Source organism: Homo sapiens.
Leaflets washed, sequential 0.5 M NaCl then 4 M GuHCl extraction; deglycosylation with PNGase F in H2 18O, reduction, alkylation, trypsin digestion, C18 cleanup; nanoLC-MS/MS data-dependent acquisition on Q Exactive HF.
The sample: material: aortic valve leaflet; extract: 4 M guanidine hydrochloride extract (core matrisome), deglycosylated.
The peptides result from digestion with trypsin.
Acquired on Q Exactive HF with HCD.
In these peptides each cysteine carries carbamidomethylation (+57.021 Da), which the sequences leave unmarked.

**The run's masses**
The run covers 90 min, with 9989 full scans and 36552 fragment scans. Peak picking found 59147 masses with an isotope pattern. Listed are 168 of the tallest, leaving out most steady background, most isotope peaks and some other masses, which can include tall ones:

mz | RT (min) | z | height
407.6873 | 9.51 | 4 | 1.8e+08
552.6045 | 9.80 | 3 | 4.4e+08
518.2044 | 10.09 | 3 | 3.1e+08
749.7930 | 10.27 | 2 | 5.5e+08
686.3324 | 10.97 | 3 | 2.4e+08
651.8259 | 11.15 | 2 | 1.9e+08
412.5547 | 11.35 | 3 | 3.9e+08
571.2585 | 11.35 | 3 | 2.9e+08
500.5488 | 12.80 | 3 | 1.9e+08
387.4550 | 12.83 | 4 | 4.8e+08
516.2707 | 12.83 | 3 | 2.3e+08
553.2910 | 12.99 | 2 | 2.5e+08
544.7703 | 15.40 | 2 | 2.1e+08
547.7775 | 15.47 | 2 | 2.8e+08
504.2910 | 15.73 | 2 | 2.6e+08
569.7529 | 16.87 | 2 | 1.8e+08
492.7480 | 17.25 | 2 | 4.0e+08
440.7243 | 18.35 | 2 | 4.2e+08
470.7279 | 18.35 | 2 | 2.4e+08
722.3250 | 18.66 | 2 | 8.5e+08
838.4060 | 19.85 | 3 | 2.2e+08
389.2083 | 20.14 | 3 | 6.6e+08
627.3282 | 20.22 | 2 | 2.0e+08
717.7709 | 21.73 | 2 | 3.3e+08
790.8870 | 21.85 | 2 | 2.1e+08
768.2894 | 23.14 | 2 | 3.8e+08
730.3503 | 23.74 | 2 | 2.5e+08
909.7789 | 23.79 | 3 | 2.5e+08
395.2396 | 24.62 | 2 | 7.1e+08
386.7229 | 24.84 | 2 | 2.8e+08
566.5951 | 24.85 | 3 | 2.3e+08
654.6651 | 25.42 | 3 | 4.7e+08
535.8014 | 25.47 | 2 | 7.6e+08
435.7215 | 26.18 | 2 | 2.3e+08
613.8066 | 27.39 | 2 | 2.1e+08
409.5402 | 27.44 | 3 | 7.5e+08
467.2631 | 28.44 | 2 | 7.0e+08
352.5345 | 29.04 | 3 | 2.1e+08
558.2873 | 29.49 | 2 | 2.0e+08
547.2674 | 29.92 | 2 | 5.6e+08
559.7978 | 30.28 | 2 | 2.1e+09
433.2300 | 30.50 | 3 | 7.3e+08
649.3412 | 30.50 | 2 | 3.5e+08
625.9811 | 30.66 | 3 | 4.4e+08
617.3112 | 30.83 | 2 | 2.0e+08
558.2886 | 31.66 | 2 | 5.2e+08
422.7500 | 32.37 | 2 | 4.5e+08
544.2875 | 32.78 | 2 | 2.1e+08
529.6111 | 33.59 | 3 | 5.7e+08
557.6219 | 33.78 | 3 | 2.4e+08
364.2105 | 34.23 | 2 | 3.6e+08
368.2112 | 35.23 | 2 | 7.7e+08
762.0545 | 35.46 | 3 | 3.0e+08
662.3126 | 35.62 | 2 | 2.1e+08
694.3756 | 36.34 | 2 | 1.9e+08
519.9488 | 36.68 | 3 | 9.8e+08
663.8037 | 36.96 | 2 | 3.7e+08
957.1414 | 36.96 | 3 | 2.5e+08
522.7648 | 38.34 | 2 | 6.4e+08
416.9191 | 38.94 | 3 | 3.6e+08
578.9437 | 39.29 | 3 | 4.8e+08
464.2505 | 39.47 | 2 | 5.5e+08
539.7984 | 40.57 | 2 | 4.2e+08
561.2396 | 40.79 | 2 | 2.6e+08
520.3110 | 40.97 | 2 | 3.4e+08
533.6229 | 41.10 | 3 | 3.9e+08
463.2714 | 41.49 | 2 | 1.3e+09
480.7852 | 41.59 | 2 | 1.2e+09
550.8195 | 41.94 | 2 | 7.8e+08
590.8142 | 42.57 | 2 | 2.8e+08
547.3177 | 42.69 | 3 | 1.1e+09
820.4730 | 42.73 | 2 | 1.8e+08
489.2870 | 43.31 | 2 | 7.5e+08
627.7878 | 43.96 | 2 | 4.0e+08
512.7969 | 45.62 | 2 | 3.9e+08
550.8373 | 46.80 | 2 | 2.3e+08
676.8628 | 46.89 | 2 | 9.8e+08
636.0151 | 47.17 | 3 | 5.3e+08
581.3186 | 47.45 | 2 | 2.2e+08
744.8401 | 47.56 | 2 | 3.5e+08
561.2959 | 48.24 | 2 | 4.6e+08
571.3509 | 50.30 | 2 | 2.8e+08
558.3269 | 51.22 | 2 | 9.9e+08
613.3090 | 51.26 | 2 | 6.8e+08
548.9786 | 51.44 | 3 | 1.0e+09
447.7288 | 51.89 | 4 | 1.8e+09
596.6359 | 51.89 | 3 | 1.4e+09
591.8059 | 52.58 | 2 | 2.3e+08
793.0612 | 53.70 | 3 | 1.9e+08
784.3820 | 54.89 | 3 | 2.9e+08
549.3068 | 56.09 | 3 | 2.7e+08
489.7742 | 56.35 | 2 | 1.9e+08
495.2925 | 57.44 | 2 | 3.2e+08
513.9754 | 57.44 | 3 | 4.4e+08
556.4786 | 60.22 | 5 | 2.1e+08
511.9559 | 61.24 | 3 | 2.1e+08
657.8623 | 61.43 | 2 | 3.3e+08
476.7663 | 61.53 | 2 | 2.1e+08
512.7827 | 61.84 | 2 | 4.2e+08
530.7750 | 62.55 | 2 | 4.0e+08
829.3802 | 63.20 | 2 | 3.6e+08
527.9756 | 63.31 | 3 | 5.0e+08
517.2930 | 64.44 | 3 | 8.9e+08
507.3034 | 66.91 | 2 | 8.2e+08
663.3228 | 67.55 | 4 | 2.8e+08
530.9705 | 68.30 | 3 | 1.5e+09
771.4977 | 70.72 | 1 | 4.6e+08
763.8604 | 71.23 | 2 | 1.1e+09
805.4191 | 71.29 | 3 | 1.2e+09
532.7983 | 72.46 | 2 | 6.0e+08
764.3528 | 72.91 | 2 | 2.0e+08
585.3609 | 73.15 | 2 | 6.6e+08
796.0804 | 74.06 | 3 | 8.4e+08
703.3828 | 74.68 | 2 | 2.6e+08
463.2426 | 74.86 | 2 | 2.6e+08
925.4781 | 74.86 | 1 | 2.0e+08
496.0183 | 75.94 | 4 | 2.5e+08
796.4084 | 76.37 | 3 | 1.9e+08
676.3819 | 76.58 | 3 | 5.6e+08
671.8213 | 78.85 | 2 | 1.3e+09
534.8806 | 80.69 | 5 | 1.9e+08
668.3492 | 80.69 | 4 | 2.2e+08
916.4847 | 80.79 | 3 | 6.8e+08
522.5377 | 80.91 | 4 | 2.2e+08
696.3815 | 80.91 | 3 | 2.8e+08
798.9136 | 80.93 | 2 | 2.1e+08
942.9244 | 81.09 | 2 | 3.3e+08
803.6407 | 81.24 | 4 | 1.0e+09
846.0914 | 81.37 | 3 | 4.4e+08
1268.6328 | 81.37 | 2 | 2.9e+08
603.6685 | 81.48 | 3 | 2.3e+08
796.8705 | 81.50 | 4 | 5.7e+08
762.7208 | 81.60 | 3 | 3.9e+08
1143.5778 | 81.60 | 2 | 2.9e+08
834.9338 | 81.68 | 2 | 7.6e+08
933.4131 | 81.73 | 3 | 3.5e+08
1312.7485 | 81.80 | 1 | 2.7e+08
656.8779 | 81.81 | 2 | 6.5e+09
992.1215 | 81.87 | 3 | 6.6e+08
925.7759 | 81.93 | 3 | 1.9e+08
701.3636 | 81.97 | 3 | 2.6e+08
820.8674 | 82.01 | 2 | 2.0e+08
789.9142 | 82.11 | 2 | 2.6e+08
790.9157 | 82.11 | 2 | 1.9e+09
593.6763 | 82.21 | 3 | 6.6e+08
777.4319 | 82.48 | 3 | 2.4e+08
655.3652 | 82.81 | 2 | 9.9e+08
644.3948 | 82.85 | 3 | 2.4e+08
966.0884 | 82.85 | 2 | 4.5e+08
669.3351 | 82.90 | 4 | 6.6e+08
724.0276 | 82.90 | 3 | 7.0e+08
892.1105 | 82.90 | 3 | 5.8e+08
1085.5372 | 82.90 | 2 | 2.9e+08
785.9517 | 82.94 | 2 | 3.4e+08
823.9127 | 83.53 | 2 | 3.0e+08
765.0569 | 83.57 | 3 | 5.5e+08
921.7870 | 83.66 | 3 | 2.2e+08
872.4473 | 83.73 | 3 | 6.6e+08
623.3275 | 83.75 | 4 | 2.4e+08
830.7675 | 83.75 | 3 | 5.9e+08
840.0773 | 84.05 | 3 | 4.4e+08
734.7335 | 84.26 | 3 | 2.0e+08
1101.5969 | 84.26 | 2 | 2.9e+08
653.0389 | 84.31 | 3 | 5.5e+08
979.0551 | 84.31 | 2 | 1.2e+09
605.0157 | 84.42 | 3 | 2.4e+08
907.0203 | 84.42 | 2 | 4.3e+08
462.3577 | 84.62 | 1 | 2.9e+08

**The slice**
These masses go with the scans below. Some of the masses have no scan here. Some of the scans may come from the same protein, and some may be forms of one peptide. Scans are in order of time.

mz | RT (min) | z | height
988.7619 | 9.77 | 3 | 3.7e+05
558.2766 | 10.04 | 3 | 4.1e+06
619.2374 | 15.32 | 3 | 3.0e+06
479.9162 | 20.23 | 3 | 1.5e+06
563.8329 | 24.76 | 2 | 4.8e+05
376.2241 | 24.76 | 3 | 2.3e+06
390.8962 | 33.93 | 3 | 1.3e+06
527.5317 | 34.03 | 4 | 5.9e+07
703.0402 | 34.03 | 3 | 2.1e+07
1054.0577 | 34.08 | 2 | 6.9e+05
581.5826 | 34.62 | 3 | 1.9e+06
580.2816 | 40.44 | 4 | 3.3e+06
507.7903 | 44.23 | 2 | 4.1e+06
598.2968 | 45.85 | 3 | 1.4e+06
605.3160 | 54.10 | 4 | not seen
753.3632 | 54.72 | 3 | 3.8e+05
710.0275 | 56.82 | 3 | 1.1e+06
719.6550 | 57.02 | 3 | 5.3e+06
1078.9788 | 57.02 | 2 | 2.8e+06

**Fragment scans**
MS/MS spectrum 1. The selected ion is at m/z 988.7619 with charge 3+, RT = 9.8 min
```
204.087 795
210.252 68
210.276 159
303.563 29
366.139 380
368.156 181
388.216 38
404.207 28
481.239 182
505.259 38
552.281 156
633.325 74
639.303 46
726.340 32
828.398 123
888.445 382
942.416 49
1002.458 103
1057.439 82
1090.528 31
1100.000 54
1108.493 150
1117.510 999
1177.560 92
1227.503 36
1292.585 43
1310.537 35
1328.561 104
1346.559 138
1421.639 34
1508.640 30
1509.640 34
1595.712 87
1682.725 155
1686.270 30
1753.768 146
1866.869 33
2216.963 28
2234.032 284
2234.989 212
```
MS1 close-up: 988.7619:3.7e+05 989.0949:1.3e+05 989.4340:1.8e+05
Peptide call: TEHLASSSEDSTTPSAQTQEK plus O-linked sugar of composition HexNAc2Hex2 (+730.264 Da), site not determined
Confidence in the match: fairly high
From: Kininogen-1 (KNG1, P01042)
Peak labels: oxonium HexNAc at 204.087, oxonium HexHexNAc at 366.139, b3 at 368.156, y3 at 404.207, b4 at 481.239, y4 at 505.259, b5 at 552.281, y5 at 633.325, b6 at 639.303, b7 at 726.340, y8 at 888.445, b9 at 942.416, y19(2+) at 1002.458, b10 at 1057.439, y10 at 1090.528, Y0(2+) at 1117.510, y11 at 1177.560, b12-H2O at 1227.503, y12 at 1292.585, b13-H2O at 1328.561, b13 at 1346.559, y13 at 1421.639, y15 at 1595.712, y16 at 1682.725, y17 at 1753.768, y18 at 1866.869, Y0 at 2234.032

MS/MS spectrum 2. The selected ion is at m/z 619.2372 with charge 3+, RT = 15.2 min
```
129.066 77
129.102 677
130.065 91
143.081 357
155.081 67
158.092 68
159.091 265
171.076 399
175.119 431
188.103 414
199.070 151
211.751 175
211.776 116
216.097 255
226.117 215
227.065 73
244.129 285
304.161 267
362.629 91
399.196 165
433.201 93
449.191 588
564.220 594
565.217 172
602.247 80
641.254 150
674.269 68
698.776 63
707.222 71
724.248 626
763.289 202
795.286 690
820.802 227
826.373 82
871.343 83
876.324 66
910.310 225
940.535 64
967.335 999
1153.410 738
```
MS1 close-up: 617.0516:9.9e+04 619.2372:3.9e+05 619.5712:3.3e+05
Peptide call: NTDEDKWGDACDNCR
Confidence in the match: high
From: Cartilage oligomeric matrix protein (COMP, P49747)
Peak labels: y1-NH3 at 158.092, immonium W at 159.091, y1 at 175.119, a2 at 188.103, b2-NH3 at 199.070, b2 at 216.097, DK internal at 244.129, y5(2+) at 362.629, y3 at 449.191, y4 at 564.220, y10(2+) at 641.254, y11(2+) at 698.776, y5-NH3 at 707.222, y5 at 724.248, y12(2+) at 763.289, y6 at 795.286, y13(2+) at 820.802, y14(2+) at 871.343, y7 at 910.310, y8 at 967.335, y9 at 1153.410

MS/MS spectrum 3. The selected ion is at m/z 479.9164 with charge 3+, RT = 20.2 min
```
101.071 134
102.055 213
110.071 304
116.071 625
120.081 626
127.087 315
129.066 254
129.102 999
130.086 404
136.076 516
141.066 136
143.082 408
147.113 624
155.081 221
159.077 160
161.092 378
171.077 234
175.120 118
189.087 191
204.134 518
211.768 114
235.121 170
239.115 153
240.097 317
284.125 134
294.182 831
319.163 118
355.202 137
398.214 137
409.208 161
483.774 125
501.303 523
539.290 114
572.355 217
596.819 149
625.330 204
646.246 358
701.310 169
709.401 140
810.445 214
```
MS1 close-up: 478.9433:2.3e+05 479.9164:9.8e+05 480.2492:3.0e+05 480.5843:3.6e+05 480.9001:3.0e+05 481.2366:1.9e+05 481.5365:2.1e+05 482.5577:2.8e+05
Peptide call: STGPEGVTHAPSLGK
Confidence in the match: high
From: Fibulin-2 (FBLN2, P98095)
Peak labels: immonium E at 102.055, immonium H at 110.071, y1-H2O at 129.102, y1-NH3 at 130.086, y1 at 147.113, a2 at 161.092, b2-H2O at 171.077, b2 at 189.087, y2 at 204.134, GPE internal at 284.125, y7(2+) at 355.202, y12(3+) at 398.214, y10(2+) at 483.774, y5 at 501.303, y11-H2O(2+) at 539.290, y12(2+) at 596.819, y13(2+) at 625.330, y7 at 709.401, y8 at 810.445

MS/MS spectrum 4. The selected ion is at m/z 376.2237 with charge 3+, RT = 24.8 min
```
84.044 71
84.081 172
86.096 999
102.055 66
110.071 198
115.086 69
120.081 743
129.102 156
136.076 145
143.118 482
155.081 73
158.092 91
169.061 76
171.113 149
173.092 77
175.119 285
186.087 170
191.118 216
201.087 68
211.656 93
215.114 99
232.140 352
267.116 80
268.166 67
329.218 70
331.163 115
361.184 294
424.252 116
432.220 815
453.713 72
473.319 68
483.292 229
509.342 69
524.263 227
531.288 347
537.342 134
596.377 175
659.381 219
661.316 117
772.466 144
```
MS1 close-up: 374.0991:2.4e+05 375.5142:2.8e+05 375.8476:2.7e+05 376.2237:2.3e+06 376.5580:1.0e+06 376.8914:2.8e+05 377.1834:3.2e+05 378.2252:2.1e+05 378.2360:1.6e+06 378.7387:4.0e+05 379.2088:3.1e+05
Peptide call: SKLPGIVAEGR
Confidence in the match: high
From: Antithrombin-III (SERPINC1, P01008)
Peak labels: immonium E-H2O at 84.044, immonium K-NH3 at 84.081, immonium L/I at 86.096, immonium E at 102.055, GI-CO internal at 143.118, PG internal at 155.081, y1-NH3 at 158.092, GI internal at 171.113, AE-CO internal at 173.092, y1 at 175.119, AE internal at 201.087, y2-NH3 at 215.114, y2 at 232.140, LPG internal at 268.166, b3 at 329.218, y3 at 361.184, y4 at 432.220, b5 at 483.292, y5 at 531.288, b6 at 596.377

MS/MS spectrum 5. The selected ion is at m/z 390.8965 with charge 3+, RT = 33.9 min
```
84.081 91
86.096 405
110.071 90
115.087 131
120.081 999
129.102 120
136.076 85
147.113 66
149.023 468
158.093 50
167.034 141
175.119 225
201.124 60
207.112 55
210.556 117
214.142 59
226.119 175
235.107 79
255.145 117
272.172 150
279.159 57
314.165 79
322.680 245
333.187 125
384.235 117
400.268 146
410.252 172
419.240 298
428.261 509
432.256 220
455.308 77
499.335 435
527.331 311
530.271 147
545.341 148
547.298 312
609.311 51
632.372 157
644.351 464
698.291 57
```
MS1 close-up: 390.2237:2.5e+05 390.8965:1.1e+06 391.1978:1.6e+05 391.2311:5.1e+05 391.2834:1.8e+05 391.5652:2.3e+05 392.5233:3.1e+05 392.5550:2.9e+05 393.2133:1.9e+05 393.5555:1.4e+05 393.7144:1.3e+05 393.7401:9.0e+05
Peptide call: RLGTVPQFPR
Confidence in the match: high
From: Basement membrane-specific heparan sulfate proteoglycan core protein (HSPG2, P98160)
Peak labels: immonium L/I at 86.096, immonium F at 120.081, y1-NH3 at 158.093, y1 at 175.119, TV internal at 201.124, PQ internal at 226.119, y2-NH3 at 255.145, y2 at 272.172, y5-NH3(2+) at 314.165, y5(2+) at 322.680, a4 at 400.268, b4-H2O at 410.252, y3 at 419.240, b4 at 428.261, a5 at 499.335, b5 at 527.331, y4-NH3 at 530.271, y4 at 547.298, y5 at 644.351

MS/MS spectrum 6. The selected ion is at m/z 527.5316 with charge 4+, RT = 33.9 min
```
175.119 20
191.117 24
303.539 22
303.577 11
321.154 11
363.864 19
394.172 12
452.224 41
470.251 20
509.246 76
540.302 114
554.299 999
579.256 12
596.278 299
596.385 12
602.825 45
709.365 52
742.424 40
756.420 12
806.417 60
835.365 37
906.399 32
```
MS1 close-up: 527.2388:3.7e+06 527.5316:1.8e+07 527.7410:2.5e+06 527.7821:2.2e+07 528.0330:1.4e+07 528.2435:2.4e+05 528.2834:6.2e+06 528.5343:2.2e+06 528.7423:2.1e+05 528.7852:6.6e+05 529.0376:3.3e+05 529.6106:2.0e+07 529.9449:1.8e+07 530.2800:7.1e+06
Peptide call: REEAPSLRPAPPPISGGGYR
Confidence in the match: fairly high
From: Fibrinogen beta chain (FGB, P02675)
Peak labels: y1 at 175.119, y2-NH3 at 321.154, y4 at 452.224, b8(2+) at 470.251, y5 at 509.246, b10(2+) at 554.299, y6-NH3 at 579.256, y6 at 596.278, b11(2+) at 602.825, y7 at 709.365, b14(2+) at 756.420, y8 at 806.417

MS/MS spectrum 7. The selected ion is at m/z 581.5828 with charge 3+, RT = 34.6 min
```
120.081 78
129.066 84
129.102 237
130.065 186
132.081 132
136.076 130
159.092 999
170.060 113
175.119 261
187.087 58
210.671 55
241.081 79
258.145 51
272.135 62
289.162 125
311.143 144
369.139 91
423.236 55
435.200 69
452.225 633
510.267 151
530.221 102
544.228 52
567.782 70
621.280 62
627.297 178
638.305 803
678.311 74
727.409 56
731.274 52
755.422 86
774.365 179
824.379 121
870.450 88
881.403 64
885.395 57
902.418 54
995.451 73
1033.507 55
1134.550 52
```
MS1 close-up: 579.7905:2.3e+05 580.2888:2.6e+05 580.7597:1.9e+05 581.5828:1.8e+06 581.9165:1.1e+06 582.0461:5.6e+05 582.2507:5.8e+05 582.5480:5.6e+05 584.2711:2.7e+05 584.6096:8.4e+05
Peptide call: QCSKEDGGGWWYNR
Confidence in the match: high
From: Fibrinogen beta chain (FGB, P02675)
Peak labels: immonium Y at 136.076, immonium W at 159.092, y1 at 175.119, KE internal at 258.145, y2-NH3 at 272.135, y2 at 289.162, y4-NH3(2+) at 311.143, y3-NH3 at 435.200, y3 at 452.225, y4-NH3 at 621.280, y4 at 638.305, y5 at 824.379, y6 at 881.403, y8 at 995.451

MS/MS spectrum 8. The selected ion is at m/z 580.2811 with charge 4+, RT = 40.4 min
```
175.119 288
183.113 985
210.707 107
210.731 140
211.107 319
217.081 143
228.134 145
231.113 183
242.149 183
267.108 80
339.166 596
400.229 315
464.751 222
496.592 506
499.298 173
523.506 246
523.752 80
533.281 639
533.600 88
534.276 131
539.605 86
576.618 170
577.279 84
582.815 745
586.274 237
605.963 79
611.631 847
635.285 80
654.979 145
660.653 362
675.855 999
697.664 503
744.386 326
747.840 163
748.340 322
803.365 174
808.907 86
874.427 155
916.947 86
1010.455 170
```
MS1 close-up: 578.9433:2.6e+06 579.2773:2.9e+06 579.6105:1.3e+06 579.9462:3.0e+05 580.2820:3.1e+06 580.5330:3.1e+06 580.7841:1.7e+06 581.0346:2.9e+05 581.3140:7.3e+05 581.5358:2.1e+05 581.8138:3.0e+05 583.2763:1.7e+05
Peptide call: [Gln->pyro-Glu]-QVQFSEEHWVHESGRPVQR
Confidence in the match: high
From: Basement membrane-specific heparan sulfate proteoglycan core protein (HSPG2, P98160)
Peak labels: y1 at 175.119, a2 at 183.113, b2 at 211.107, SE internal at 217.081, VQ internal at 228.134, EH internal at 267.108, b3 at 339.166, y7(2+) at 400.229, y8(2+) at 464.751, y12(3+) at 496.592, y4 at 499.298, y9(2+) at 533.281, y13(3+) at 539.605, y10(2+) at 582.815, y15(3+) at 611.631, y16(3+) at 660.653, y11(2+) at 675.855, y12(2+) at 744.386, y13(2+) at 808.907, y15(2+) at 916.947

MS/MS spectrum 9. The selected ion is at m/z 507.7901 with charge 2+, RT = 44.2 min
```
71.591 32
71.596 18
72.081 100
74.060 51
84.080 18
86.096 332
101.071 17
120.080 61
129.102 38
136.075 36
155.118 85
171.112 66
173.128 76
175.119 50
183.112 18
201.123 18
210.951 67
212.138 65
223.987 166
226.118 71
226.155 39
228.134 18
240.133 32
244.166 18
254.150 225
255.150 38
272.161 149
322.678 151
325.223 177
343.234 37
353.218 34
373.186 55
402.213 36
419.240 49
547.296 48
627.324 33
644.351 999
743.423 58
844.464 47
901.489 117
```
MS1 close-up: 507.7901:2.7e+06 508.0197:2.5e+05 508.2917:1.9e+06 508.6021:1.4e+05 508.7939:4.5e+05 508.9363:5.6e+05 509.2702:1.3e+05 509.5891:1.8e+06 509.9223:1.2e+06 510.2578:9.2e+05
Relative to scan 5, the neutral mass is about 156.10 Da lighter. Shared peaks include scan 5's y1, y3, y4, y5 and y5(2+). Moved by the same mass: scan 5's b4 to 272.161 (b3 here).
Peptide call: LGTVPQFPR
Confidence in the match: high
From: Basement membrane-specific heparan sulfate proteoglycan core protein (HSPG2, P98160)
Peak labels: immonium V at 72.081, immonium T at 74.060, immonium L/I at 86.096, immonium Q at 101.071, immonium F at 120.080, b2 at 171.112, TV-CO internal at 173.128, y1 at 175.119, TV-H2O internal at 183.112, TV internal at 201.123, PQ internal at 226.118, a3 at 244.166, b3-H2O at 254.150, b3 at 272.161, y5(2+) at 322.678, b4-H2O at 353.218, PQF internal at 373.186, y3-NH3 at 402.213, y3 at 419.240, y4 at 547.296, y5-NH3 at 627.324, y5 at 644.351, y7 at 844.464, y8 at 901.489

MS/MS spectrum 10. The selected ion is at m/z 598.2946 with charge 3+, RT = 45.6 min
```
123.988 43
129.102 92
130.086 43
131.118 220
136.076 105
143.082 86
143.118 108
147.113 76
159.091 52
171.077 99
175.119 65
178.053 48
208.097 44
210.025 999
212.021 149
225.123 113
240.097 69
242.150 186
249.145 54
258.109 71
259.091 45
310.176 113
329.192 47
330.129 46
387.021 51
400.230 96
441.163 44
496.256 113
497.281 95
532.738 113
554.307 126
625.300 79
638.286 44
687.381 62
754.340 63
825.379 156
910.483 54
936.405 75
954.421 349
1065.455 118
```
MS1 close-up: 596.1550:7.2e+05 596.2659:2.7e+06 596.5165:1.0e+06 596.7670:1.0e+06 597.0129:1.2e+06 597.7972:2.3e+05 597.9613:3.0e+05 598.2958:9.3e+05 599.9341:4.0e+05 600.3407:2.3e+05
Peptide call: no confident match

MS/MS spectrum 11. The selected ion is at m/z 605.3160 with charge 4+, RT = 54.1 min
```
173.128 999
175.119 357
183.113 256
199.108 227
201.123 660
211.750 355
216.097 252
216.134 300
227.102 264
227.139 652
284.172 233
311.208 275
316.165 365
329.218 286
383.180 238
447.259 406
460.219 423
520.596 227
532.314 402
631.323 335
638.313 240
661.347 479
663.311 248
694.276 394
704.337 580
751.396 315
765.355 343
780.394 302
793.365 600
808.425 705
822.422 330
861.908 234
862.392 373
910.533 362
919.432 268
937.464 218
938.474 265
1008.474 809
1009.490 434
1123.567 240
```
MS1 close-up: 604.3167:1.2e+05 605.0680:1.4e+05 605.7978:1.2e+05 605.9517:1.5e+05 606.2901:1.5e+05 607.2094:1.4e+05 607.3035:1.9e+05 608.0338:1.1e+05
Peptide call: SKLPGIVAEGRDDLYVSDAFHK at M+1
Confidence in the match: very low
From: Antithrombin-III (SERPINC1, P01008), if the peptide is right
Peak labels: b2-NH3 at 199.108, b2 at 216.134, y2 at 284.172, b3-H2O at 311.208, b3 at 329.218, b13-NH3(2+) at 661.347, y6 at 704.337, y15(2+) at 861.908

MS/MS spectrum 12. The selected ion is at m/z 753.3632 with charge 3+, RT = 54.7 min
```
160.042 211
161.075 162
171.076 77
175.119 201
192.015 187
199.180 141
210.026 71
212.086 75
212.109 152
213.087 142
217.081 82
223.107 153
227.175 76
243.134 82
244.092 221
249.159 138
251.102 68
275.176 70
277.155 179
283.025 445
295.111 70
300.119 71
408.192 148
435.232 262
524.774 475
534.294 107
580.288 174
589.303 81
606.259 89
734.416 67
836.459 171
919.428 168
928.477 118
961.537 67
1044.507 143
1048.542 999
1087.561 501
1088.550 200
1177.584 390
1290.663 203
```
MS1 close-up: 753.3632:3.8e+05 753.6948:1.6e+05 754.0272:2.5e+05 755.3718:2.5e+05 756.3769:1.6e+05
Peptide call: GGETSEMYLIQ[Deamidated]PDSSVKPYR
Confidence in the match: fairly high
From: Fibrinogen beta chain (FGB, P02675)
Peak labels: y1 at 175.119, LI-CO internal at 199.180, PD internal at 213.087, SE internal at 217.081, LI internal at 227.175, IQ[Deamidated] internal at 243.134, b3 at 244.092, YL-CO internal at 249.159, YL internal at 277.155, MY internal at 295.111, PDS internal at 300.119, MYL internal at 408.192, y3 at 435.232, y9(2+) at 524.774, y10-H2O(2+) at 580.288, y7 at 836.459, y9 at 1048.542, y10 at 1177.584, y11 at 1290.663

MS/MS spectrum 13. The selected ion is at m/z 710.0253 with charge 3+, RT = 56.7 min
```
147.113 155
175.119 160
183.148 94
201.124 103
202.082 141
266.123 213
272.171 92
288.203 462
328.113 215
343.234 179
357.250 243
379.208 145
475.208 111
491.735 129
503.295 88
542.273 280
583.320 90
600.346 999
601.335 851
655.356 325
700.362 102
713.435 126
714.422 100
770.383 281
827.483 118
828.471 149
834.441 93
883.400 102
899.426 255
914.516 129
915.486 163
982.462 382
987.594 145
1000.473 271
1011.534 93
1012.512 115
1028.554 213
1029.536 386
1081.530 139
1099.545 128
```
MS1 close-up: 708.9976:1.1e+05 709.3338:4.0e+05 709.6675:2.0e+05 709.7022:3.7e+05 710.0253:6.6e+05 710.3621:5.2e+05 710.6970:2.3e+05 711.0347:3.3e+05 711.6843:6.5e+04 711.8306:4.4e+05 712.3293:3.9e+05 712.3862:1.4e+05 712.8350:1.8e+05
Peptide call: HQLYIDETVNSN[Deamidated]IPTNLR
Confidence in the match: medium
Could also be: HQLYIDETVNSNIPTN[Deamidated]LR (very low); HQLYIDETVN[Deamidated]SNIPTNLR (very low)
From: Fibrinogen beta chain (FGB, P02675)
Peak labels (top candidate): y1 at 175.119, TV internal at 201.124, NS internal at 202.082, b2 at 266.123, y2 at 288.203, b3 at 379.208, b8-H2O(2+) at 491.735, y4 at 503.295, b4 at 542.273, y5-NH3 at 583.320, y5 at 600.346, b5 at 655.356, y6 at 713.435, b6 at 770.383, b7 at 899.426, y8 at 915.486, b8-H2O at 982.462, b8 at 1000.473, y9-NH3 at 1012.512, y9 at 1029.536, b9-H2O at 1081.530, b9 at 1099.545

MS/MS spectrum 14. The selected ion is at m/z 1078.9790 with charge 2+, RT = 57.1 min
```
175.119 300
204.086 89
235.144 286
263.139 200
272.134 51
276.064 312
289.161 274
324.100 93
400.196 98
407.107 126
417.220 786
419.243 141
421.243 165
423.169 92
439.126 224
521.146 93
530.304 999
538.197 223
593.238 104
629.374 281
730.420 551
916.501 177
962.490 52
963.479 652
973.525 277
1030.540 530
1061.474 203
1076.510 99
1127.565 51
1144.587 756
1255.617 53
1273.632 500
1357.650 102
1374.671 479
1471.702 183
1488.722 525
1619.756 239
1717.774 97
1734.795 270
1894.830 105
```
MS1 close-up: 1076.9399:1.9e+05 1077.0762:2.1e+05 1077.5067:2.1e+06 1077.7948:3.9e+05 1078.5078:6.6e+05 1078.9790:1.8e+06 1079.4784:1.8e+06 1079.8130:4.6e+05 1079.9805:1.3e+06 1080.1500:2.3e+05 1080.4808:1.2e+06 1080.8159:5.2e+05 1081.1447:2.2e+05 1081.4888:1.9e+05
Peptide call: VYCDMNTENGGWTVIQNR
Confidence in the match: high
From: Fibrinogen beta chain (FGB, P02675)
Peak labels: y1 at 175.119, a2 at 235.144, b2 at 263.139, y2-NH3 at 272.134, CD internal at 276.064, y2 at 289.161, YC internal at 324.100, y3-NH3 at 400.196, CDM internal at 407.107, y3 at 417.220, b3 at 423.169, YCD internal at 439.126, CDMN internal at 521.146, y4 at 530.304, b4 at 538.197, y5 at 629.374, y6 at 730.420, y7 at 916.501, y8 at 973.525, y9 at 1030.540, y10-NH3 at 1127.565, y10 at 1144.587, y11-H2O at 1255.617, y11 at 1273.632, y12-NH3 at 1357.650, y12 at 1374.671, y13-NH3 at 1471.702, y13 at 1488.722, y14 at 1619.756, y15-NH3 at 1717.774, y15 at 1734.795, y16 at 1894.830

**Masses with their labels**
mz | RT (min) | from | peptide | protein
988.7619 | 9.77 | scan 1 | TEHLASSSEDSTTPSAQTQEK, carrying O-linked sugar of composition HexNAc2Hex2 (+730.264 Da) at an undetermined site | KNG1
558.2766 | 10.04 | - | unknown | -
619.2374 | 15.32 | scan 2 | NTDEDKWGDACDNCR | COMP
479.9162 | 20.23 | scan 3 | STGPEGVTHAPSLGK | FBLN2
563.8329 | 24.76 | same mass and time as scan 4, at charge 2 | SKLPGIVAEGR | SERPINC1
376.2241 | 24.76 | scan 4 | SKLPGIVAEGR | SERPINC1
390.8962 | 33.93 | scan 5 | RLGTVPQFPR | HSPG2
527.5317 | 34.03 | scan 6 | REEAPSLRPAPPPISGGGYR | FGB
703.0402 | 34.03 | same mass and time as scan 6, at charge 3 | REEAPSLRPAPPPISGGGYR | FGB
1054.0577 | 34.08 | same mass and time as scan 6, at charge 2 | REEAPSLRPAPPPISGGGYR | FGB
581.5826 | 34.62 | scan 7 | QCSKEDGGGWWYNR | FGB
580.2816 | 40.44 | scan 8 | [Gln->pyro-Glu]-QVQFSEEHWVHESGRPVQR | HSPG2
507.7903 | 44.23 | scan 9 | LGTVPQFPR | HSPG2
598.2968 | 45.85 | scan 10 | unknown | -
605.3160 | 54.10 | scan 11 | SKLPGIVAEGRDDLYVSDAFHK at M+1 (only a guess) | SERPINC1, if the peptide is right
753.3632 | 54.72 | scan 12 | GGETSEMYLIQ[Deamidated]PDSSVKPYR | FGB
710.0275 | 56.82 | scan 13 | HQLYIDETVNSN[Deamidated]IPTNLR (site uncertain) | FGB
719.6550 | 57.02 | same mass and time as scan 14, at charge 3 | VYCDMNTENGGWTVIQNR | FGB
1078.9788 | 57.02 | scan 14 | VYCDMNTENGGWTVIQNR | FGB

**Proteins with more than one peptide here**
- Scans 5, 8 and 9: 3 peptides of Basement membrane-specific heparan sulfate proteoglycan core protein (HSPG2, P98160). These scans cover residues 188-197 and 661-679 of its 4391 residues.
- Scans 6, 7, 12, 13 and 14: 5 peptides of Fibrinogen beta chain (FGB, P02675). These scans cover residues 53-72, 179-196, 248-285 and 423-436 of its 491 residues.